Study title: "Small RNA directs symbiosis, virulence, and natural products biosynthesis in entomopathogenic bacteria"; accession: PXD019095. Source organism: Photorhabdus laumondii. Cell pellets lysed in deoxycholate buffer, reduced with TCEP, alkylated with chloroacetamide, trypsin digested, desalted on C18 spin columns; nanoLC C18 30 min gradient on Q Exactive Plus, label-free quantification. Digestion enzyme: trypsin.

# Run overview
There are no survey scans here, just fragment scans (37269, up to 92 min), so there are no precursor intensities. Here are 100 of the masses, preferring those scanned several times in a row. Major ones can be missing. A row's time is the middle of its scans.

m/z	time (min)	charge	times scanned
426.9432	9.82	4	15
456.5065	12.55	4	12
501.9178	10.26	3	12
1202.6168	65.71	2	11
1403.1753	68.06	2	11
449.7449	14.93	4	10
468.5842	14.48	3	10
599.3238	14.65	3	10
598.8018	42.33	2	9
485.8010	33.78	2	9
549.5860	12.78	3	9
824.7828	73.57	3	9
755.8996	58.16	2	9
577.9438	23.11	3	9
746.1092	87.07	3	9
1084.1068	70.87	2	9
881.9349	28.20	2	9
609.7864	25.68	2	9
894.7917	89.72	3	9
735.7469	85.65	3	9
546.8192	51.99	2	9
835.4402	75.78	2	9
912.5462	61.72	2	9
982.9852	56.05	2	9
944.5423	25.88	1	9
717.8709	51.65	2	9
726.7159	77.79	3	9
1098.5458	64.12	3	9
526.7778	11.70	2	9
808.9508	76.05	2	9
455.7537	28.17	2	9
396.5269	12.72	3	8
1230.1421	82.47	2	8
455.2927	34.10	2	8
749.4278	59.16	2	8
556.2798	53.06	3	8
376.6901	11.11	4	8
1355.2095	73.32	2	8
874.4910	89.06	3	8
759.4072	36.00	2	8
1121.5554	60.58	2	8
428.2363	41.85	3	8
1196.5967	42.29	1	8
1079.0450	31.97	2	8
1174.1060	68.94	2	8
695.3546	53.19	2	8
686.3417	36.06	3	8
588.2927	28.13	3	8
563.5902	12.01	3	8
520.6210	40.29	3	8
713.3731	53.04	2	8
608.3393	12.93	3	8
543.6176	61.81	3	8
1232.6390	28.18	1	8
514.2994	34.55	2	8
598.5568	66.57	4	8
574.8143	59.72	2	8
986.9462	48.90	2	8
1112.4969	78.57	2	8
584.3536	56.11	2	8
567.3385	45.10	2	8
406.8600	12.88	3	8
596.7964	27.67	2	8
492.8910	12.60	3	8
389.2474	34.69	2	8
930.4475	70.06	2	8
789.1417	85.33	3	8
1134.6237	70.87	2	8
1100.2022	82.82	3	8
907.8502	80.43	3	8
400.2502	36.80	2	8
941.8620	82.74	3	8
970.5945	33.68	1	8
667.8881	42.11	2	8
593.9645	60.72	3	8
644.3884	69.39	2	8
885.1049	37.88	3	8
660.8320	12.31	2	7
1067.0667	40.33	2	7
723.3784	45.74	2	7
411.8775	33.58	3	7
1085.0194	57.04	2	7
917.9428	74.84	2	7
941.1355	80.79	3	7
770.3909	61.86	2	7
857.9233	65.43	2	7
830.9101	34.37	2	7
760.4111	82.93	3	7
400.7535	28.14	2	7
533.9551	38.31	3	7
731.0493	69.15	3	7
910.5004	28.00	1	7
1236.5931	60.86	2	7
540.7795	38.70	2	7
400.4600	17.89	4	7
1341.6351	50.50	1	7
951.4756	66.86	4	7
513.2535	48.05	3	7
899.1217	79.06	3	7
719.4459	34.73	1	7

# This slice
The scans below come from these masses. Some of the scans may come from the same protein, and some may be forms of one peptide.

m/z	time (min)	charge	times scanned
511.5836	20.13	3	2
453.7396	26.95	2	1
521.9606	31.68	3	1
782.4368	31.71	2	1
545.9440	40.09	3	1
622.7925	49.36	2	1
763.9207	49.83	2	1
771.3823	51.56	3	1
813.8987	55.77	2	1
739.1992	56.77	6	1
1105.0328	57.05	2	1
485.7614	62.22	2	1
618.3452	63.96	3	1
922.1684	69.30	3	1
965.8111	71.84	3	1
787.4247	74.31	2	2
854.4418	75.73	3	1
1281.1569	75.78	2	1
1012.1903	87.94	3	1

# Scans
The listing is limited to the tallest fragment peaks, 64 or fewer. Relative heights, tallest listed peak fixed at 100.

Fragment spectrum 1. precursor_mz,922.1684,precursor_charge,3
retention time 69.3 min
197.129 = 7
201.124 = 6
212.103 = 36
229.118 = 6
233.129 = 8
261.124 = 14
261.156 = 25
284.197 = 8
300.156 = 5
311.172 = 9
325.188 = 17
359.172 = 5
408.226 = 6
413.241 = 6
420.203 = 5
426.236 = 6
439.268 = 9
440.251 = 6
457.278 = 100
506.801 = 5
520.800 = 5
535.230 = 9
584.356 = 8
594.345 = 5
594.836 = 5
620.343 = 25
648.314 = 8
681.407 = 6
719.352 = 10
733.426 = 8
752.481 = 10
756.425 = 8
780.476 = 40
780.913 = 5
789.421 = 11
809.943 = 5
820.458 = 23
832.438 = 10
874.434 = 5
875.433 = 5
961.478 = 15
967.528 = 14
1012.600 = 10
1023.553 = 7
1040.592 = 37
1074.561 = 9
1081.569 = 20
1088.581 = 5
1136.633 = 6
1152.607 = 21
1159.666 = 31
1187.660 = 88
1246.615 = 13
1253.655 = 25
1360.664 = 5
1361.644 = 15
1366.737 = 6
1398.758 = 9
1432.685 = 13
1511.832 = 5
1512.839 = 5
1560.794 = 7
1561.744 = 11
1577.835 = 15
Assignment: VTLNRPVPYFPNLTANFSLYPVNK
Confidence: 99%
From: Oligopeptide ABC transporter substrate-binding protein OppA (GPY51_02225, A0A6L9JFF4)
Marked peaks: y2 at 261.156, y4 at 457.278, y5 at 620.343, y6 at 733.426, y7 at 820.458, y8 at 967.528, y9 at 1081.569, y10 at 1152.607, y11 at 1253.655, y12 at 1366.737, y14 at 1577.835, y14^2 at 789.421, b2 at 201.124, b5 at 584.356, b6 at 681.407, b7 at 780.476, b8^2 at 439.268, b9 at 1040.592, b9^2 at 520.800, b10 at 1187.660, b12 at 1398.758, b13 at 1511.832, b13^2 at 756.425, y4-NH3 at 440.251, y14-NH3^2 at 780.913, a7 at 752.481, a9 at 1012.600, a10 at 1159.666, internal PV at 197.129, internal PN at 212.103, internal PY-CO at 233.129, internal PY at 261.124, internal PVN at 311.172, internal PNL at 325.188, internal FPN at 359.172, internal PNLT at 426.236, b13 13C at 1512.839

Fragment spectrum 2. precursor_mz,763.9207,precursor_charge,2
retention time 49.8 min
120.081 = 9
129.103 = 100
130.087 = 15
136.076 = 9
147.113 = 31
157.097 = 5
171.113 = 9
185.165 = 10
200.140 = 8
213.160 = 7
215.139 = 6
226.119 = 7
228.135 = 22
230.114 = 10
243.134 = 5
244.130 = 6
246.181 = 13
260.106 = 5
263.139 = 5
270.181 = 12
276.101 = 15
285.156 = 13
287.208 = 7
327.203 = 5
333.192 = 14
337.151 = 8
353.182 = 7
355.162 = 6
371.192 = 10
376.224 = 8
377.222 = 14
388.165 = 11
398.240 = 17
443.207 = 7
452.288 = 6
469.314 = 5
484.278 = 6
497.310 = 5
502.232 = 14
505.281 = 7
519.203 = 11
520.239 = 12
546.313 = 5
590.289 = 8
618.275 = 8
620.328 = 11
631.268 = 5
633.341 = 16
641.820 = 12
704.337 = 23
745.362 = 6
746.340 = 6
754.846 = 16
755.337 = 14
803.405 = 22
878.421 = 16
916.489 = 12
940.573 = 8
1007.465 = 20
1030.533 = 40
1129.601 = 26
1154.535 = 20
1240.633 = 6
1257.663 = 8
Assignment: LGVQVNLVNQEWK
Confidence: 99%
From: Oligopeptide ABC transporter substrate-binding protein OppA (GPY51_02225, A0A6L9JFF4)
Marked peaks: y1 at 147.113, y2 at 333.192, y4 at 590.289, y5 at 704.337, y6 at 803.405, y7 at 916.489, y8 at 1030.533, y9 at 1129.601, y10 at 1257.663, b2 at 171.113, b3 at 270.181, b4 at 398.240, b5 at 497.310, y1-H2O at 129.103, y1-NH3 at 130.087, y10-NH3 at 1240.633, y10-H2O^2 at 620.328, a5 at 469.314, internal GVQ at 285.156, internal VQV at 327.203

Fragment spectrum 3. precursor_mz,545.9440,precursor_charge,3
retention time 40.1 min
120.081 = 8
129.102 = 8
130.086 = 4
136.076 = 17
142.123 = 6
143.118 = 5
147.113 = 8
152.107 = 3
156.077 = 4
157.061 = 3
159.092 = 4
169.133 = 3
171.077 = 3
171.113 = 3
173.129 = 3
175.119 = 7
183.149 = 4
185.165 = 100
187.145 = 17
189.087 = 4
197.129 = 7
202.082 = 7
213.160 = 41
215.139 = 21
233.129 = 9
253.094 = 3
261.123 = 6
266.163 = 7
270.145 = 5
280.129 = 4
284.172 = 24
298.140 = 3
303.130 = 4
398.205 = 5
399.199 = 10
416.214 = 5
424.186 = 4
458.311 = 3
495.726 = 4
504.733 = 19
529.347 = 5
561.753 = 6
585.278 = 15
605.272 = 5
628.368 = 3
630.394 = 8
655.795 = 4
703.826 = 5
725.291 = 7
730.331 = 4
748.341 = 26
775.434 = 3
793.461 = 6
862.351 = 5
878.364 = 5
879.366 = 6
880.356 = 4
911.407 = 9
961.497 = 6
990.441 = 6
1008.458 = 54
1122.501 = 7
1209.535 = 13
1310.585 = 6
Assignment: IVLTSNPYYWDHK
Confidence: 99%
From: Oligopeptide ABC transporter substrate-binding protein OppA (GPY51_02225, A0A6L9JFF4)
Marked peaks: y1 at 147.113, y2 at 284.172, y3 at 399.199, y4 at 585.278, y5 at 748.341, y6 at 911.407, y7 at 1008.458, y7^2 at 504.733, y8 at 1122.501, y8^2 at 561.753, y9 at 1209.535, y9^2 at 605.272, y10 at 1310.585, y10^2 at 655.795, b2 at 213.160, b6 at 628.368, y1-H2O at 129.102, y1-NH3 at 130.086, y2-H2O at 266.163, y5-H2O at 730.331, y7-H2O at 990.441, y7-H2O^2 at 495.726, y11-NH3^2 at 703.826, a2 at 185.165, internal TS-H2O at 171.077, internal LT-CO at 187.145, internal TS at 189.087, internal LT-H2O at 197.129, internal SN at 202.082, internal LT at 215.139, internal PY-CO at 233.129, internal DH at 253.094, internal PY at 261.123, internal TSN at 303.130, internal LTSN at 416.214, internal PYY at 424.186, internal PYYWD at 725.291, internal PYYWDH at 862.351, immonium Y at 136.076, immonium W at 159.092

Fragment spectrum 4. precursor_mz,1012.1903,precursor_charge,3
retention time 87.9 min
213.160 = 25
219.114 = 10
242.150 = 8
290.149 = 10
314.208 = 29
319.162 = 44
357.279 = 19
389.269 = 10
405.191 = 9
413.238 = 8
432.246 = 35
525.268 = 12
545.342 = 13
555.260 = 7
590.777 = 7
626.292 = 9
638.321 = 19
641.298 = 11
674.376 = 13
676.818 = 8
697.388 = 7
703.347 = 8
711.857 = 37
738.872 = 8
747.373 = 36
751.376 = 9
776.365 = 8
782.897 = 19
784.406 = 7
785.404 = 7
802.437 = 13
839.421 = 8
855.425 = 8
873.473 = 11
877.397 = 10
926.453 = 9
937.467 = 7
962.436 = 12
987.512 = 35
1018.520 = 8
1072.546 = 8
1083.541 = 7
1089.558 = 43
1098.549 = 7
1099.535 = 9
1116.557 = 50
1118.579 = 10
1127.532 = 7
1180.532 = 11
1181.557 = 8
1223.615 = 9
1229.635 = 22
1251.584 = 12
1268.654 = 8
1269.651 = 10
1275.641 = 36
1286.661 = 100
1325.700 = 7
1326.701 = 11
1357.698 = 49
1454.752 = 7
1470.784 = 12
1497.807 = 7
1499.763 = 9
Assignment: LVTPANTSSFAWFAALAGIENAQEIIDGK
Confidence: 99%
From: Oligopeptide ABC transporter substrate-binding protein OppA (GPY51_02225, A0A6L9JFF4)
Marked peaks: y3 at 319.162, y4 at 432.246, y6 at 674.376, y7 at 802.437, y8 at 873.473, y9 at 987.512, y10 at 1116.557, y11 at 1229.635, y12 at 1286.661, y13 at 1357.698, y14 at 1470.784, b2 at 213.160, b3 at 314.208, b7 at 697.388, b10 at 1018.520, b11 at 1089.558, b12 at 1275.641, y7-NH3 at 785.404, y10-H2O at 1098.549, y10-NH3 at 1099.535, y12-H2O at 1268.654, internal FA at 219.114, internal LAG at 242.150, internal FAA at 290.149, internal FAW at 405.191, y12-H2O 13C at 1269.651

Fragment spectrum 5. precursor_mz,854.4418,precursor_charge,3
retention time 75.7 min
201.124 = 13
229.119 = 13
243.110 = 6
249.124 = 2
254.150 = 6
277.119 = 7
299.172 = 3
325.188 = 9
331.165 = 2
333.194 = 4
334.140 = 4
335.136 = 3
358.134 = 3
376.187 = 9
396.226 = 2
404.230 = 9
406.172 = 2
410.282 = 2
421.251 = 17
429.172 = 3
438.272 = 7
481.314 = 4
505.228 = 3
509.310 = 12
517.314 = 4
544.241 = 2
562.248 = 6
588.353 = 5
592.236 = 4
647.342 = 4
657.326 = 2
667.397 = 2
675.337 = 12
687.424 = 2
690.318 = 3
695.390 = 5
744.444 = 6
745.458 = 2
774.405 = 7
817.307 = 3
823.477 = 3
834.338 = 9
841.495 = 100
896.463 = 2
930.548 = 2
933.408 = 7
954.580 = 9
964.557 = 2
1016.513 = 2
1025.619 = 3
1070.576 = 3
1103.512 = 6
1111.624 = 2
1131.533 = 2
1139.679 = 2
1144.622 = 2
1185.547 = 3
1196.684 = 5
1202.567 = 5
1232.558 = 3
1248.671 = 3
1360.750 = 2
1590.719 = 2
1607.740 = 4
Assignment: DLFEGLVNQDAYGNAIPGVAIAWK
Confidence: 99%
From: Oligopeptide ABC transporter substrate-binding protein OppA (GPY51_02225, A0A6L9JFF4)
Marked peaks: y2 at 333.194, y3 at 404.230, y4 at 517.314, y5 at 588.353, y6 at 687.424, y7 at 744.444, y8 at 841.495, y8^2 at 421.251, y9 at 954.580, y10 at 1025.619, y12 at 1196.684, b2 at 229.119, b3 at 376.187, b4 at 505.228, b5 at 562.248, b6 at 675.337, b7 at 774.405, b9 at 1016.513, b10 at 1131.533, b11 at 1202.567, b15 at 1607.740, b5-H2O at 544.241, b6-H2O at 657.326, b11-NH3 at 1185.547, b15-NH3 at 1590.719, a2 at 201.124, a6 at 647.342, internal NQ at 243.110, internal FE-CO at 249.124, internal PGV at 254.150, internal FE at 277.119, internal NAI at 299.172, internal PGVA at 325.188, internal FEG at 334.140, internal YGN at 335.136, internal NQD at 358.134, internal NAIP at 396.226, internal AYGN at 406.172, internal NQDA at 429.172, internal PGVAI at 438.272, internal PGVAIA at 509.310, y7 13C at 745.458

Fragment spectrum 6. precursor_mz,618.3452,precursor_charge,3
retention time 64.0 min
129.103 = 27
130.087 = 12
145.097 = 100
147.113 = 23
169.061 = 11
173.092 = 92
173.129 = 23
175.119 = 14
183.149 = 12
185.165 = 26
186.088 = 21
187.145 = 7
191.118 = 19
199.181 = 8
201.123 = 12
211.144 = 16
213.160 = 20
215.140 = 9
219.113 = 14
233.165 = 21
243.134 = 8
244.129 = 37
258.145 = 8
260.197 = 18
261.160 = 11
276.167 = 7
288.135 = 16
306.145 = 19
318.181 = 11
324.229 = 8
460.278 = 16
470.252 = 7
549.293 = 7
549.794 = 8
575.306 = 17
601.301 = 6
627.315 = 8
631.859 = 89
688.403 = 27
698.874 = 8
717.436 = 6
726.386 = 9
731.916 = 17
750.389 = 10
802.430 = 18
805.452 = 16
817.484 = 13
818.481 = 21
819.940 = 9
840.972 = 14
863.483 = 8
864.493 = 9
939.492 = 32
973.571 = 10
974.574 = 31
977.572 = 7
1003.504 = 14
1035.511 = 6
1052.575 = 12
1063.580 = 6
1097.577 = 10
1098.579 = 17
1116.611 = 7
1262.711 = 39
Assignment: unknown

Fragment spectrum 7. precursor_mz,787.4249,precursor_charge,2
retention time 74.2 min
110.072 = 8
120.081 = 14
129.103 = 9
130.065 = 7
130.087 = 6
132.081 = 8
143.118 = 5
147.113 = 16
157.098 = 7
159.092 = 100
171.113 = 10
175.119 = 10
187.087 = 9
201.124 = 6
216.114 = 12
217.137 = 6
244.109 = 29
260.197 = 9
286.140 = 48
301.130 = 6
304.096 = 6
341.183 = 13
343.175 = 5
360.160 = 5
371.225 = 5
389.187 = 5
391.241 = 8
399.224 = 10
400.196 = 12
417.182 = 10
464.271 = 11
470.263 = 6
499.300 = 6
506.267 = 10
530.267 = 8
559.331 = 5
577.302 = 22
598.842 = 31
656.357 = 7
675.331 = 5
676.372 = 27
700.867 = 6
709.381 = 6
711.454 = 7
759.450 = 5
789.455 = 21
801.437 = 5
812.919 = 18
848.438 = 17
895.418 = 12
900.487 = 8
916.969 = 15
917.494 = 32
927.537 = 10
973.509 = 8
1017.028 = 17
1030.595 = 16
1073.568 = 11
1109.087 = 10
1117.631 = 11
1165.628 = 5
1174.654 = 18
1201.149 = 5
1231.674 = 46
Assignment: VGWGGSLQIVADMIK
Confidence: 99%
From: NADH-quinone oxidoreductase subunit H (nuoH, Q7N2J3)
Marked peaks: y1 at 147.113, y2 at 260.197, y3 at 391.241, y4 at 506.267, y5 at 577.302, y6 at 676.372, y7 at 789.455, y9 at 1030.595, y10 at 1117.631, y11 at 1174.654, y12 at 1231.674, y13^2 at 709.381, b2 at 157.098, b3 at 343.175, b4 at 400.196, y1-NH3 at 130.087, y8-NH3 at 900.487, y13-NH3^2 at 700.867, a2 at 129.103, internal VA-CO at 143.118, internal VA at 171.113, internal SL at 201.124, internal GW-CO at 216.114, internal GW at 244.109, internal VAD at 286.140, internal GWG at 301.130, internal DMI at 360.160, internal IVAD at 399.224, internal VADM at 417.182, immonium W at 159.092

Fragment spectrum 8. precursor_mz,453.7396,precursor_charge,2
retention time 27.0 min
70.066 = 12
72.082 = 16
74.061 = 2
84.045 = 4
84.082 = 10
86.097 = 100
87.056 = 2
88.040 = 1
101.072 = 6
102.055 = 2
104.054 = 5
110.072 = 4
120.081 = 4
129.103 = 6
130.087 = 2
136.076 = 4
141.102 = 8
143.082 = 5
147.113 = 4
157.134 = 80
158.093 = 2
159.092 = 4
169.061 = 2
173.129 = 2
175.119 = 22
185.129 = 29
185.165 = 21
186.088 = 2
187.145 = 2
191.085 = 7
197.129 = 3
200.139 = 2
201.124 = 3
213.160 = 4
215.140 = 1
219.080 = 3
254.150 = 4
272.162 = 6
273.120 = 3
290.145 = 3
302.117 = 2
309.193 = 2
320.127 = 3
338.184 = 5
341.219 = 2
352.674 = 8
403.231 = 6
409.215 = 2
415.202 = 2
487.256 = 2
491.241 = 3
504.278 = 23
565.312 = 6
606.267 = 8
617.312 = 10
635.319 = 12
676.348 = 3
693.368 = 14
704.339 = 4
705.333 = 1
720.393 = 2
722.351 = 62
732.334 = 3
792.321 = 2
Assignment: ALSMTIDR
Confidence: 99%
From: Oligopeptide ABC transporter substrate-binding protein OppA (GPY51_02225, A0A6L9JFF4)
Marked peaks: y1 at 175.119, y2 at 290.145, y3 at 403.231, y4 at 504.278, y5 at 635.319, y6 at 722.351, b2 at 185.129, b3 at 272.162, y1-NH3 at 158.093, y2-NH3 at 273.120, y4-NH3 at 487.256, y6-H2O at 704.339, y6-H2O^2 at 352.674, y7-H2O^2 at 409.215, b3-H2O at 254.150, a2 at 157.134, internal LS-CO at 173.129, internal TI-CO at 187.145, internal SM-CO at 191.085, internal TI-H2O at 197.129, internal LS at 201.124, internal TI at 215.140, internal SM at 219.080, internal SMT-H2O at 302.117, internal SMT at 320.127, immonium T at 74.061, immonium L/I at 86.097, immonium D at 88.040, immonium M at 104.054, y6-H2O 13C at 705.333

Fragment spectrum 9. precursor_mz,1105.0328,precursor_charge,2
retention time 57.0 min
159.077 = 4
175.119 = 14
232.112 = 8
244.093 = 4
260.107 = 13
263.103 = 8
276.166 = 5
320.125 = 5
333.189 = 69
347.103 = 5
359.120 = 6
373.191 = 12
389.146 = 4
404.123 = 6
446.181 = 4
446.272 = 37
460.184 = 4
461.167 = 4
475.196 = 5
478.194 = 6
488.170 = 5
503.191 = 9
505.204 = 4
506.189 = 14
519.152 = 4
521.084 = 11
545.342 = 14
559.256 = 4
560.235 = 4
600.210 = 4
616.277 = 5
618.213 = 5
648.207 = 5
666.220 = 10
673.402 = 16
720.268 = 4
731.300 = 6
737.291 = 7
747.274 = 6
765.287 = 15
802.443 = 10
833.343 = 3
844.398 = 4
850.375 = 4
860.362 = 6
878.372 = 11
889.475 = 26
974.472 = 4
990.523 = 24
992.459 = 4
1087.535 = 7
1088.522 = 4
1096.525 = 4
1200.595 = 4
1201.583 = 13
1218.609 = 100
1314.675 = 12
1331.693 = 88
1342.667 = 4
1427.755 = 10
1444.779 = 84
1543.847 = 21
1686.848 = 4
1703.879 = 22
Assignment: no peptide assigned

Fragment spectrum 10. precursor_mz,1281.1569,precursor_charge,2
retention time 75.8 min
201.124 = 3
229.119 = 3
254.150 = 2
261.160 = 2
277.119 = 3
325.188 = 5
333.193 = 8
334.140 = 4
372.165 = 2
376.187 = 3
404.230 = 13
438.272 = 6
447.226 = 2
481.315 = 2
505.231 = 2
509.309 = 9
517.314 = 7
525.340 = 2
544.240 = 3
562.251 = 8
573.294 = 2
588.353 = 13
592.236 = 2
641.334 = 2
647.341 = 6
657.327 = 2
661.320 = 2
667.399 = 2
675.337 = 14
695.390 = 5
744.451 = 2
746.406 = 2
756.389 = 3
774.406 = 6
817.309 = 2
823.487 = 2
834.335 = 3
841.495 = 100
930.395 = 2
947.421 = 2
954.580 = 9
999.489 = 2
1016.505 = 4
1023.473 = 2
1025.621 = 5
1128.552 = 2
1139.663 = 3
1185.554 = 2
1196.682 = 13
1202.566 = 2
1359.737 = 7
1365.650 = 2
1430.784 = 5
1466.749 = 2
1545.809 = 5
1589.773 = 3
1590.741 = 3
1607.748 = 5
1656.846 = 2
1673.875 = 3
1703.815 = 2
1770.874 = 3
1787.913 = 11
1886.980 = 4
The same neutral mass as scan 5, at another charge and at about the same time. Recurring here: that scan's y2, y3, y4, y5, y8, y9, y10 and y12.
Assignment: DLFEGLVNQDAYGNAIPGVAIAWK
Confidence: 99%
From: Oligopeptide ABC transporter substrate-binding protein OppA (GPY51_02225, A0A6L9JFF4)
Marked peaks: y2 at 333.193, y3 at 404.230, y4 at 517.314, y5 at 588.353, y8 at 841.495, y9 at 954.580, y10 at 1025.621, y11 at 1139.663, y12 at 1196.682, y13 at 1359.737, y14 at 1430.784, y15 at 1545.809, y16 at 1673.875, y17 at 1787.913, y18 at 1886.980, b2 at 229.119, b3 at 376.187, b4 at 505.231, b5 at 562.251, b6 at 675.337, b7 at 774.406, b9 at 1016.505, b11 at 1202.566, b15 at 1607.748, y16-NH3 at 1656.846, y17-NH3 at 1770.874, b5-H2O at 544.240, b6-H2O at 657.327, b7-H2O at 756.389, b9-NH3 at 999.489, b11-NH3 at 1185.554, a2 at 201.124, a6 at 647.341, a7 at 746.406, internal PGV at 254.150, internal LF at 261.160, internal FE at 277.119, internal PGVA at 325.188, internal FEG at 334.140, internal PGVAI at 438.272, internal LFEG at 447.226, internal PGVAIA at 509.309

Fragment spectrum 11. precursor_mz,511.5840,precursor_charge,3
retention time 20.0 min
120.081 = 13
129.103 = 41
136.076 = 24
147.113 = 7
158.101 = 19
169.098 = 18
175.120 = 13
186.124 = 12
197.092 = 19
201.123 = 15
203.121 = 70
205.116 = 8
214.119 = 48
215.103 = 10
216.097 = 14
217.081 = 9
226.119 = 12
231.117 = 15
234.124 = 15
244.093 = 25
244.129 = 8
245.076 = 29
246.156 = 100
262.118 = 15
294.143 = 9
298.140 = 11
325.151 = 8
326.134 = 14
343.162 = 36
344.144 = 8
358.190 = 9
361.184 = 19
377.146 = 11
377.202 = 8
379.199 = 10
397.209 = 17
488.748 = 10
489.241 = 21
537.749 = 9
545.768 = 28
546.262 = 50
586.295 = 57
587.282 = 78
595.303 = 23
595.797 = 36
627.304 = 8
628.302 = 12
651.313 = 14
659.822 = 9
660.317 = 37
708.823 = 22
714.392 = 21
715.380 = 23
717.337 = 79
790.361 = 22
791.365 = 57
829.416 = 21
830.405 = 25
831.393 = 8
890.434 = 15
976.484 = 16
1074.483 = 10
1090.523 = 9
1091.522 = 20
Assignment: unknown

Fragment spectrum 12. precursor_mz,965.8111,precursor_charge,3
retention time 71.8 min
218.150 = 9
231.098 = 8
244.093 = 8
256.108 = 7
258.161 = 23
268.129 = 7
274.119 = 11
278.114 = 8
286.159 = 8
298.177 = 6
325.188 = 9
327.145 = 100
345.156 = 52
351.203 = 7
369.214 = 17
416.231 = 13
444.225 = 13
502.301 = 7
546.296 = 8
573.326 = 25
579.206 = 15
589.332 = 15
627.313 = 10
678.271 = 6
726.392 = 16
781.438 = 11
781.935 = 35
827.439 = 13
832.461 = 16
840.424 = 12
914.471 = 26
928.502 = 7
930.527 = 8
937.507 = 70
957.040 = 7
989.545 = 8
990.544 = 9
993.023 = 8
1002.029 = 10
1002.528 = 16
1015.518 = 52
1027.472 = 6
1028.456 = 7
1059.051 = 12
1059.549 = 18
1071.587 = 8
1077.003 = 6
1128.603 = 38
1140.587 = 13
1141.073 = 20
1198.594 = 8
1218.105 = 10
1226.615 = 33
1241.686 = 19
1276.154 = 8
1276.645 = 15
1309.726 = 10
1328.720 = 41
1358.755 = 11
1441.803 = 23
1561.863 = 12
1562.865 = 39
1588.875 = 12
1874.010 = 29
Assignment: ASWVGDYNEPSTFLSLLTSTHSGNIAK
Confidence: 99%
From: Oligopeptide ABC transporter substrate-binding protein OppA (GPY51_02225, A0A6L9JFF4)
Marked peaks: y2 at 218.150, y5 at 502.301, y6 at 589.332, y7 at 726.392, y8 at 827.439, y9 at 914.471, y10 at 1015.518, y11 at 1128.603, y12 at 1241.686, y13 at 1328.720, y14 at 1441.803, y15 at 1588.875, y18 at 1874.010, y18^2 at 937.507, y19^2 at 1002.029, y20^2 at 1059.051, y21^2 at 1140.587, y23^2 at 1226.615, b3 at 345.156, b4 at 444.225, y18-H2O^2 at 928.502, y19-H2O^2 at 993.023, b3-H2O at 327.145, a4 at 416.231, internal NE at 244.093, internal SW-H2O at 256.108, internal WV-CO at 258.161, internal SW at 274.119, internal YN at 278.114, internal WV at 286.159, internal PSTFL at 546.296, y19^2 13C at 1002.528, y20^2 13C at 1059.549, y21^2 13C at 1141.073

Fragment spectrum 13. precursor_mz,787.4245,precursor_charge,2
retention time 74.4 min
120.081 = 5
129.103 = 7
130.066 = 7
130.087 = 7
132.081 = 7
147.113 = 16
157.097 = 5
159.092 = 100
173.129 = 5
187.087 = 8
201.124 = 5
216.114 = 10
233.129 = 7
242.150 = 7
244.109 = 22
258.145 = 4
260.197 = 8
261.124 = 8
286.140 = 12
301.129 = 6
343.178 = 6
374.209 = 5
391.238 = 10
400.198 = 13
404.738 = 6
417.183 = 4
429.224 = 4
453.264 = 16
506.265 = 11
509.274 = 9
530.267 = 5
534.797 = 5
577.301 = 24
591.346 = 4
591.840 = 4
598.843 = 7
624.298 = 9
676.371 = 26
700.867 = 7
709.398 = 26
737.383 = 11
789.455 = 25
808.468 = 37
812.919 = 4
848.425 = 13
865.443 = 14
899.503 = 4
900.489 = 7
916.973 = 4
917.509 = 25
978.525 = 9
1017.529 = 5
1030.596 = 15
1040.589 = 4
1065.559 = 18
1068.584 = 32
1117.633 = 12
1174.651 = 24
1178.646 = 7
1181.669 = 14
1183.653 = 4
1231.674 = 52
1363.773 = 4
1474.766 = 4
Same precursor as scan 7 and at about the same time. The peaks in common include scan 7's y4, y5, y6, y7, y9, y10, y11 and y12.
Assignment: VGWGGSLQIVADMIK
Confidence: 99%
From: NADH-quinone oxidoreductase subunit H (nuoH, Q7N2J3)
Marked peaks: y1 at 147.113, y2 at 260.197, y3 at 391.238, y4 at 506.265, y5 at 577.301, y6 at 676.371, y7 at 789.455, y8 at 917.509, y9 at 1030.596, y10 at 1117.633, y11 at 1174.651, y12 at 1231.674, y14 at 1474.766, b2 at 157.097, b3 at 343.178, b4 at 400.198, b11 at 1068.584, y1-NH3 at 130.087, y3-NH3 at 374.209, y8-H2O at 899.503, y8-NH3 at 900.489, y13-NH3^2 at 700.867, a2 at 129.103, a11 at 1040.589, internal SL-CO at 173.129, internal SL at 201.124, internal GW-CO at 216.114, internal LQ at 242.150, internal GW at 244.109, internal GSL at 258.145, internal VAD at 286.140, internal GWG at 301.129, internal VADM at 417.183, immonium W at 159.092

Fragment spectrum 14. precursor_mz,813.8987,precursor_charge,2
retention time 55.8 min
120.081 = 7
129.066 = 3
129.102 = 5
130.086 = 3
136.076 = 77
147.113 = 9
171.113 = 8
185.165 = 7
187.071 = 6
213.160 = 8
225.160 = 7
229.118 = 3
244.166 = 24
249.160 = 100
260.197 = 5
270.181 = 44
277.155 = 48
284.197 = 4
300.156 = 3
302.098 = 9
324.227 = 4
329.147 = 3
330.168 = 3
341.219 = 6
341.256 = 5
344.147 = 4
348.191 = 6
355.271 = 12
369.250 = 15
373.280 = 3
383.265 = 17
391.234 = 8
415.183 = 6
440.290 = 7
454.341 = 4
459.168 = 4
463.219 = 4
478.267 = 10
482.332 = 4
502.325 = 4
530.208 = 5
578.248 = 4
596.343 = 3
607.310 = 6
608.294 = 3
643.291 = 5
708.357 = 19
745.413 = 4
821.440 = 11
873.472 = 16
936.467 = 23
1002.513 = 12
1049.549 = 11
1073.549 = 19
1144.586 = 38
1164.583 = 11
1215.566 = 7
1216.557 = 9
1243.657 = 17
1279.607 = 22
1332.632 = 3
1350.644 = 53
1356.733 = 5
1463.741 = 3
Assignment: YLADDLDITESFPK
Confidence: 99%
From: Oligopeptide ABC transporter substrate-binding protein OppA (GPY51_02225, A0A6L9JFF4)
Marked peaks: y1 at 147.113, y2 at 244.166, y3 at 391.234, y4 at 478.267, y5 at 607.310, y6 at 708.357, y7 at 821.440, y8 at 936.467, y9 at 1049.549, y10 at 1164.583, y11 at 1279.607, y12 at 1350.644, b2 at 277.155, b3 at 348.191, b4 at 463.219, b5 at 578.248, y1-H2O at 129.102, y1-NH3 at 130.086, y12-H2O at 1332.632, a2 at 249.160, internal AD at 187.071, internal DL at 229.118, internal LAD at 300.156, internal ADD at 302.098, internal DIT at 330.168, internal DDL at 344.147, internal LADD at 415.183, internal DDLD at 459.168, immonium F at 120.081, immonium Y at 136.076
Likely also present: IGVLVAAEGANEELIK/2 at m/z 813.46, with b2 at 171.113, y2 at 260.197, b3 at 270.181, y3 at 373.280, b4 at 383.265, b5 at 482.332, y4 at 502.325, y6 at 745.413, y8 at 873.472, y9 at 1002.513, y10 at 1073.549, y11 at 1144.586, y12 at 1243.657, y13 at 1356.733

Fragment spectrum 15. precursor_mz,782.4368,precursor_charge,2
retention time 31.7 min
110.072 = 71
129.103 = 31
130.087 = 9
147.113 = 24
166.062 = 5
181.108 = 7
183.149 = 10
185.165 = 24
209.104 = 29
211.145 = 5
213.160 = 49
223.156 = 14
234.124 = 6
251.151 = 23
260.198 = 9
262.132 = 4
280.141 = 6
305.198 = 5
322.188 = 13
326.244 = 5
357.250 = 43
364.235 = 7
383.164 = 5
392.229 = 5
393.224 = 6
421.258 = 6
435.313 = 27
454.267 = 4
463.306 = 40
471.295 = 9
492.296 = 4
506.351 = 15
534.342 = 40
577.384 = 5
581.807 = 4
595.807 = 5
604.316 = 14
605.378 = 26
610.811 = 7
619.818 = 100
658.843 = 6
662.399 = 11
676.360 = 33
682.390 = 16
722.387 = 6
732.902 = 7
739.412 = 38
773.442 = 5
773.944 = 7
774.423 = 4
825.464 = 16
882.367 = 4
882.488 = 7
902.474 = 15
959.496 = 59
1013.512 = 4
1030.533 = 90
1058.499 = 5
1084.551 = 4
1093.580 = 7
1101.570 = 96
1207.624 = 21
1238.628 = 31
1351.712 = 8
Assignment: VLLHAAGYGPNNPLK
Confidence: 99%
From: Oligopeptide ABC transporter substrate-binding protein OppA (GPY51_02225, A0A6L9JFF4)
Marked peaks: y1 at 147.113, y2 at 260.198, y3 at 357.250, y4 at 471.295, y6 at 682.390, y7 at 739.412, y8 at 902.474, y9 at 959.496, y10 at 1030.533, y11 at 1101.570, y12 at 1238.628, y12^2 at 619.818, y13 at 1351.712, y13^2 at 676.360, y14^2 at 732.902, b2 at 213.160, b3 at 326.244, b4 at 463.306, b5 at 534.342, b6 at 605.378, b7 at 662.399, b8 at 825.464, b9 at 882.488, b11 at 1093.580, b12 at 1207.624, b12^2 at 604.316, y1-H2O at 129.103, y1-NH3 at 130.087, y4-NH3 at 454.267, y7-NH3 at 722.387, y10-NH3 at 1013.512, y11-NH3 at 1084.551, b12-NH3^2 at 595.807, a2 at 185.165, a4 at 435.313, a5 at 506.351, a6 at 577.384, internal HA-CO at 181.108, internal PL-CO at 183.149, internal HA at 209.104, internal PL at 211.145, internal LH-CO at 223.156, internal LH at 251.151, internal HAA at 280.141, internal LHA at 322.188, internal LLH at 364.235, internal GPNN at 383.164, internal LHAA at 393.224, immonium H at 110.072

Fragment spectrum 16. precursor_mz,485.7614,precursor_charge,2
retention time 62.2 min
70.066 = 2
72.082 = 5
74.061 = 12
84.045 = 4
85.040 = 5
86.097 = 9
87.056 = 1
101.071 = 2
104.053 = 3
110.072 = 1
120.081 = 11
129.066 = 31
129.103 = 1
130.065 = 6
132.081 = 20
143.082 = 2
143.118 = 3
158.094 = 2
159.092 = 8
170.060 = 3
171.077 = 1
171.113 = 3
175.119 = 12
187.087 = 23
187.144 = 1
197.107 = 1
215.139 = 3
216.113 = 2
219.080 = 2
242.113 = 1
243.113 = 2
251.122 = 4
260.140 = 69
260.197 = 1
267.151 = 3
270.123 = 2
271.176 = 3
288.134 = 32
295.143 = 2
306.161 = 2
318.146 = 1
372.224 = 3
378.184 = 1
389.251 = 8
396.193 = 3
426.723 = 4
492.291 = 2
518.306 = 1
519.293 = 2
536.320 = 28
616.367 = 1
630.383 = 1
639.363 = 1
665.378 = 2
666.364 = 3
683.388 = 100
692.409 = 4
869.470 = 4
Assignment: TWFFTLR
Confidence: 99%
From: Oligopeptide ABC transporter substrate-binding protein OppA (GPY51_02225, A0A6L9JFF4)
Marked peaks: y1 at 175.119, y3 at 389.251, y4 at 536.320, y5 at 683.388, y6 at 869.470, b2 at 288.134, y1-NH3 at 158.094, y2-NH3 at 271.176, y3-NH3 at 372.224, y4-H2O at 518.306, y4-NH3 at 519.293, y5-H2O at 665.378, y5-NH3 at 666.364, y6-NH3^2 at 426.723, b2-H2O at 270.123, a1 at 74.061, a2 at 260.140, internal TL-CO at 187.144, internal TL at 215.139, internal FF-CO at 267.151, internal FF at 295.143, internal FFT-H2O at 378.184, internal FFT at 396.193, immonium L/I at 86.097, immonium F at 120.081, immonium W at 159.092

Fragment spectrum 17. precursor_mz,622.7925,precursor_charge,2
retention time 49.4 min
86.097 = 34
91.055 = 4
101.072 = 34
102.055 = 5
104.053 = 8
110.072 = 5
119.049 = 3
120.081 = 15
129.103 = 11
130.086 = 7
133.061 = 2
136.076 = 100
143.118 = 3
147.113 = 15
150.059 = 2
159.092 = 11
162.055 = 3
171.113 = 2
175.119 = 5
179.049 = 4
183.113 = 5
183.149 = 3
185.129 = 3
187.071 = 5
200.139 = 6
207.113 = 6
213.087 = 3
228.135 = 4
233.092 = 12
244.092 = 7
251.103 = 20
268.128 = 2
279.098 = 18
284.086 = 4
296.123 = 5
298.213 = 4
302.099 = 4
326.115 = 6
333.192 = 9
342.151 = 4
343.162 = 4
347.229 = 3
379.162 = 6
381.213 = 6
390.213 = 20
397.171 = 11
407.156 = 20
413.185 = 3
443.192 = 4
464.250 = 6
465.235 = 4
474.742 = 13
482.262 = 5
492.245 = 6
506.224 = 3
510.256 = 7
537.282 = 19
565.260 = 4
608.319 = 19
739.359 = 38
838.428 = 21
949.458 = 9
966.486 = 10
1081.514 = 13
Assignment: YDQVMAFGWK
Confidence: 99%
From: NADH-quinone oxidoreductase subunit H (nuoH, Q7N2J3)
Marked peaks: y1 at 147.113, y2 at 333.192, y3 at 390.213, y4 at 537.282, y5 at 608.319, y6 at 739.359, y7 at 838.428, y8 at 966.486, y9 at 1081.514, b2 at 279.098, b3 at 407.156, b4 at 506.224, y1-H2O at 129.103, y1-NH3 at 130.086, y8-NH3 at 949.458, a2 at 251.103, a3 at 379.162, internal QV-CO at 200.139, internal QV at 228.135, internal DQ at 244.092, internal DQV at 343.162, immonium Q at 101.072, immonium M at 104.053, immonium F at 120.081, immonium Y at 136.076, immonium W at 159.092

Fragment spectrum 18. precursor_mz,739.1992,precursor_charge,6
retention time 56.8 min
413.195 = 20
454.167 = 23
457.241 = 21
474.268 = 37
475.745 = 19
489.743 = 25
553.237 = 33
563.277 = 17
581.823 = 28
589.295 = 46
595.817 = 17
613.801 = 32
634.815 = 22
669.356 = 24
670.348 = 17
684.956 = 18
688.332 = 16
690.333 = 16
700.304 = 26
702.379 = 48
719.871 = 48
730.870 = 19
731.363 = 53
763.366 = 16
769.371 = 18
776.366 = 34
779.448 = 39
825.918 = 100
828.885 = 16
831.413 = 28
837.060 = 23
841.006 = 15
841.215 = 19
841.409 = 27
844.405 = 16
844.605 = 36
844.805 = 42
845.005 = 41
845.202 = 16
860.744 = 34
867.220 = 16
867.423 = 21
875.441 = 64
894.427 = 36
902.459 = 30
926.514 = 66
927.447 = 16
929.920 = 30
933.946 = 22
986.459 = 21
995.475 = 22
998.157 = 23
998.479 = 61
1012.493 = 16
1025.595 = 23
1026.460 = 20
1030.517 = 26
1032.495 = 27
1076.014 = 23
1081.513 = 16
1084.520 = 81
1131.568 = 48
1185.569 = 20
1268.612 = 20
Assignment: VLATGEKPAWHFTPDVTAGFHPVISDMEQHTQAELDQQAK
Confidence: 99%
From: Oligopeptide ABC transporter substrate-binding protein OppA (GPY51_02225, A0A6L9JFF4)
Marked peaks: y4 at 474.268, y5 at 589.295, y6 at 702.379, y7 at 831.413, y8 at 902.459, y9 at 1030.517, y10 at 1131.568, y11 at 1268.612, y11^2 at 634.815, y13^2 at 763.366, y14^2 at 828.885, y16^2 at 929.920, y17^2 at 986.459, y19^2 at 1084.520, y22^3 at 837.060, y23^3 at 860.744, y24^3 at 894.427, y25^3 at 927.447, b11^2 at 595.817, b12^2 at 669.356, b13^2 at 719.871, b15^2 at 825.918, y4-NH3 at 457.241, y12-NH3^2 at 690.333, y19-NH3^2 at 1076.014, internal AGFH at 413.195

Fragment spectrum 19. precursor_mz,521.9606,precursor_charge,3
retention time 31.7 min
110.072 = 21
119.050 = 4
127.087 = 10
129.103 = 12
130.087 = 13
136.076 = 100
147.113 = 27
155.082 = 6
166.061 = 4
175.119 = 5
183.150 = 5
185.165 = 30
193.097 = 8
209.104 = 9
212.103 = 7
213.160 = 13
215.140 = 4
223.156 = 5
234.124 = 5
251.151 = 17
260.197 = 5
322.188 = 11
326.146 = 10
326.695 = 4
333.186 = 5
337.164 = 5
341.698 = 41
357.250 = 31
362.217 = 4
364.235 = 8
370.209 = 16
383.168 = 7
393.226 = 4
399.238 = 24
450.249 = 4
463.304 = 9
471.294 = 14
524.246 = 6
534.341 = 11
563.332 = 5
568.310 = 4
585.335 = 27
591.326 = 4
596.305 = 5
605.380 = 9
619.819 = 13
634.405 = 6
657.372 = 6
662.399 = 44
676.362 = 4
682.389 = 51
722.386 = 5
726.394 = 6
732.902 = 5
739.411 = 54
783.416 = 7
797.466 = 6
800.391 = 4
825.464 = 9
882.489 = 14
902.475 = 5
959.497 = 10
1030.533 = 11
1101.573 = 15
Same neutral mass as scan 15, in a different charge state and at about the same time. Recurring here: that scan's y7, y8, y9, y10, y11, y12^2, y13^2 and y14^2.
Assignment: VLLHAAGYGPNNPLK
Confidence: 99%
From: Oligopeptide ABC transporter substrate-binding protein OppA (GPY51_02225, A0A6L9JFF4)
Marked peaks: y1 at 147.113, y2 at 260.197, y3 at 357.250, y4 at 471.294, y5 at 585.335, y6 at 682.389, y6^2 at 341.698, y7 at 739.411, y7^2 at 370.209, y8 at 902.475, y9 at 959.497, y10 at 1030.533, y11 at 1101.573, y12^2 at 619.819, y13^2 at 676.362, y14^2 at 732.902, b2 at 213.160, b4 at 463.304, b5 at 534.341, b6 at 605.380, b7 at 662.399, b8 at 825.464, b9 at 882.489, y1-H2O at 129.103, y1-NH3 at 130.087, y5-NH3 at 568.310, y6-NH3^2 at 333.186, y7-NH3 at 722.386, a2 at 185.165, a7 at 634.405, a8 at 797.466, internal GP-CO at 127.087, internal GP at 155.082, internal HA at 209.104, internal PN at 212.103, internal LH-CO at 223.156, internal LH at 251.151, internal LHA at 322.188, internal PNN at 326.146, internal HAAG at 337.164, internal LLH at 364.235, internal GPNN at 383.168, internal LHAA at 393.226, immonium H at 110.072, immonium Y at 136.076

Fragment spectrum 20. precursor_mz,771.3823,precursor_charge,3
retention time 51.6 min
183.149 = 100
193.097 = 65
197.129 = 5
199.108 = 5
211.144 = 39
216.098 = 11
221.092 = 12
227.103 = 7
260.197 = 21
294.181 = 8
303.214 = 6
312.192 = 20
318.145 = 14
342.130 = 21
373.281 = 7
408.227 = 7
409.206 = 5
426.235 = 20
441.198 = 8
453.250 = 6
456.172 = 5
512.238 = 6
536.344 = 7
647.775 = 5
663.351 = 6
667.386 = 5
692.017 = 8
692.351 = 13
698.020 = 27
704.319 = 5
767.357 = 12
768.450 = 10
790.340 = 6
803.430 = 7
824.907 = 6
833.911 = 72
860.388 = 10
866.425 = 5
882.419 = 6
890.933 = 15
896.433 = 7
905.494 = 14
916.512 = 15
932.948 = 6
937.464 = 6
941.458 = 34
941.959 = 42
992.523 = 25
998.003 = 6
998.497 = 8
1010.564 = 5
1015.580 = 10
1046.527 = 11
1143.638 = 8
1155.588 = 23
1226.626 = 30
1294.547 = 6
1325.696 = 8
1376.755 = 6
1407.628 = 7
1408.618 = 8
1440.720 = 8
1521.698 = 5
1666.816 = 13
Assignment: GYPITNPEDVAYSHTMYIIK
Confidence: 99%
From: Oligopeptide ABC transporter substrate-binding protein OppA (GPY51_02225, A0A6L9JFF4)
Marked peaks: y2 at 260.197, y3 at 373.281, y4 at 536.344, y5 at 667.386, y7 at 905.494, y7^2 at 453.250, y8 at 992.523, y9 at 1155.588, y10 at 1226.626, y11 at 1325.696, y11^2 at 663.351, y12 at 1440.720, y14 at 1666.816, y14^2 at 833.911, y15^2 at 890.933, y16^2 at 941.458, y17^2 at 998.003, y18^2 at 1046.527, y18^3 at 698.020, b2 at 221.092, b3 at 318.145, y14-H2O^2 at 824.907, y15-NH3^2 at 882.419, y16-NH3^2 at 932.948, a2 at 193.097, internal PI-CO at 183.149, internal PE-CO at 199.108, internal PI at 211.144, internal TN at 216.098, internal PE at 227.103, internal PIT-H2O at 294.181, internal PIT at 312.192, internal PED at 342.130, internal PITN at 426.235, internal PEDV at 441.198, internal NPED at 456.172, internal PEDVA at 512.238, y16^2 13C at 941.959, y17^2 13C at 998.497

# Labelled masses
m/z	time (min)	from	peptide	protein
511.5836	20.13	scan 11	unassigned	-
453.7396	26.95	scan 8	ALSMTIDR	Oligopeptide ABC transporter substrate-binding protein OppA (A0A6L9JFF4)
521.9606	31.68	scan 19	VLLHAAGYGPNNPLK	Oligopeptide ABC transporter substrate-binding protein OppA (A0A6L9JFF4)
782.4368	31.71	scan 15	VLLHAAGYGPNNPLK	Oligopeptide ABC transporter substrate-binding protein OppA (A0A6L9JFF4)
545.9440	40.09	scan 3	IVLTSNPYYWDHK	Oligopeptide ABC transporter substrate-binding protein OppA (A0A6L9JFF4)
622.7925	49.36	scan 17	YDQVMAFGWK	nuoH
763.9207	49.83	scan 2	LGVQVNLVNQEWK	Oligopeptide ABC transporter substrate-binding protein OppA (A0A6L9JFF4)
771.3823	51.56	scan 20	GYPITNPEDVAYSHTMYIIK	Oligopeptide ABC transporter substrate-binding protein OppA (A0A6L9JFF4)
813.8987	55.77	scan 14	YLADDLDITESFPK	Oligopeptide ABC transporter substrate-binding protein OppA (A0A6L9JFF4)
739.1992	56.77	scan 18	VLATGEKPAWHFTPDVTAGFHPVISDMEQHTQAELDQQAK	Oligopeptide ABC transporter substrate-binding protein OppA (A0A6L9JFF4)
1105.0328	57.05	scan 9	unassigned	-
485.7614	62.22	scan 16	TWFFTLR	Oligopeptide ABC transporter substrate-binding protein OppA (A0A6L9JFF4)
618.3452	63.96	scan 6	unassigned	-
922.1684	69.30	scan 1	VTLNRPVPYFPNLTANFSLYPVNK	Oligopeptide ABC transporter substrate-binding protein OppA (A0A6L9JFF4)
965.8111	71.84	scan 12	ASWVGDYNEPSTFLSLLTSTHSGNIAK	Oligopeptide ABC transporter substrate-binding protein OppA (A0A6L9JFF4)
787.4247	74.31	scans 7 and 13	VGWGGSLQIVADMIK	nuoH
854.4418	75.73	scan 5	DLFEGLVNQDAYGNAIPGVAIAWK	Oligopeptide ABC transporter substrate-binding protein OppA (A0A6L9JFF4)
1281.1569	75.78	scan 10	DLFEGLVNQDAYGNAIPGVAIAWK	Oligopeptide ABC transporter substrate-binding protein OppA (A0A6L9JFF4)
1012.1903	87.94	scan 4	LVTPANTSSFAWFAALAGIENAQEIIDGK	Oligopeptide ABC transporter substrate-binding protein OppA (A0A6L9JFF4)

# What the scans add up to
- Scans 1, 2, 3, 4, 5, 8, 10, 12, 14, 15, 16, 18, 19 and 20: 12 peptides of Oligopeptide ABC transporter substrate-binding protein OppA (GPY51_02225, A0A6L9JFF4). These scans cover residues 66-89, 95-101, 124-152, 170-193, 226-238, 260-273, 315-322, 329-383, 409-421, 437-463 and 520-539 of its 540 residues.
- Scans 7, 13 and 17: 2 peptides of NADH-quinone oxidoreductase subunit H (nuoH, Q7N2J3). These scans cover residues 52-66 and 294-303 of its 325 residues.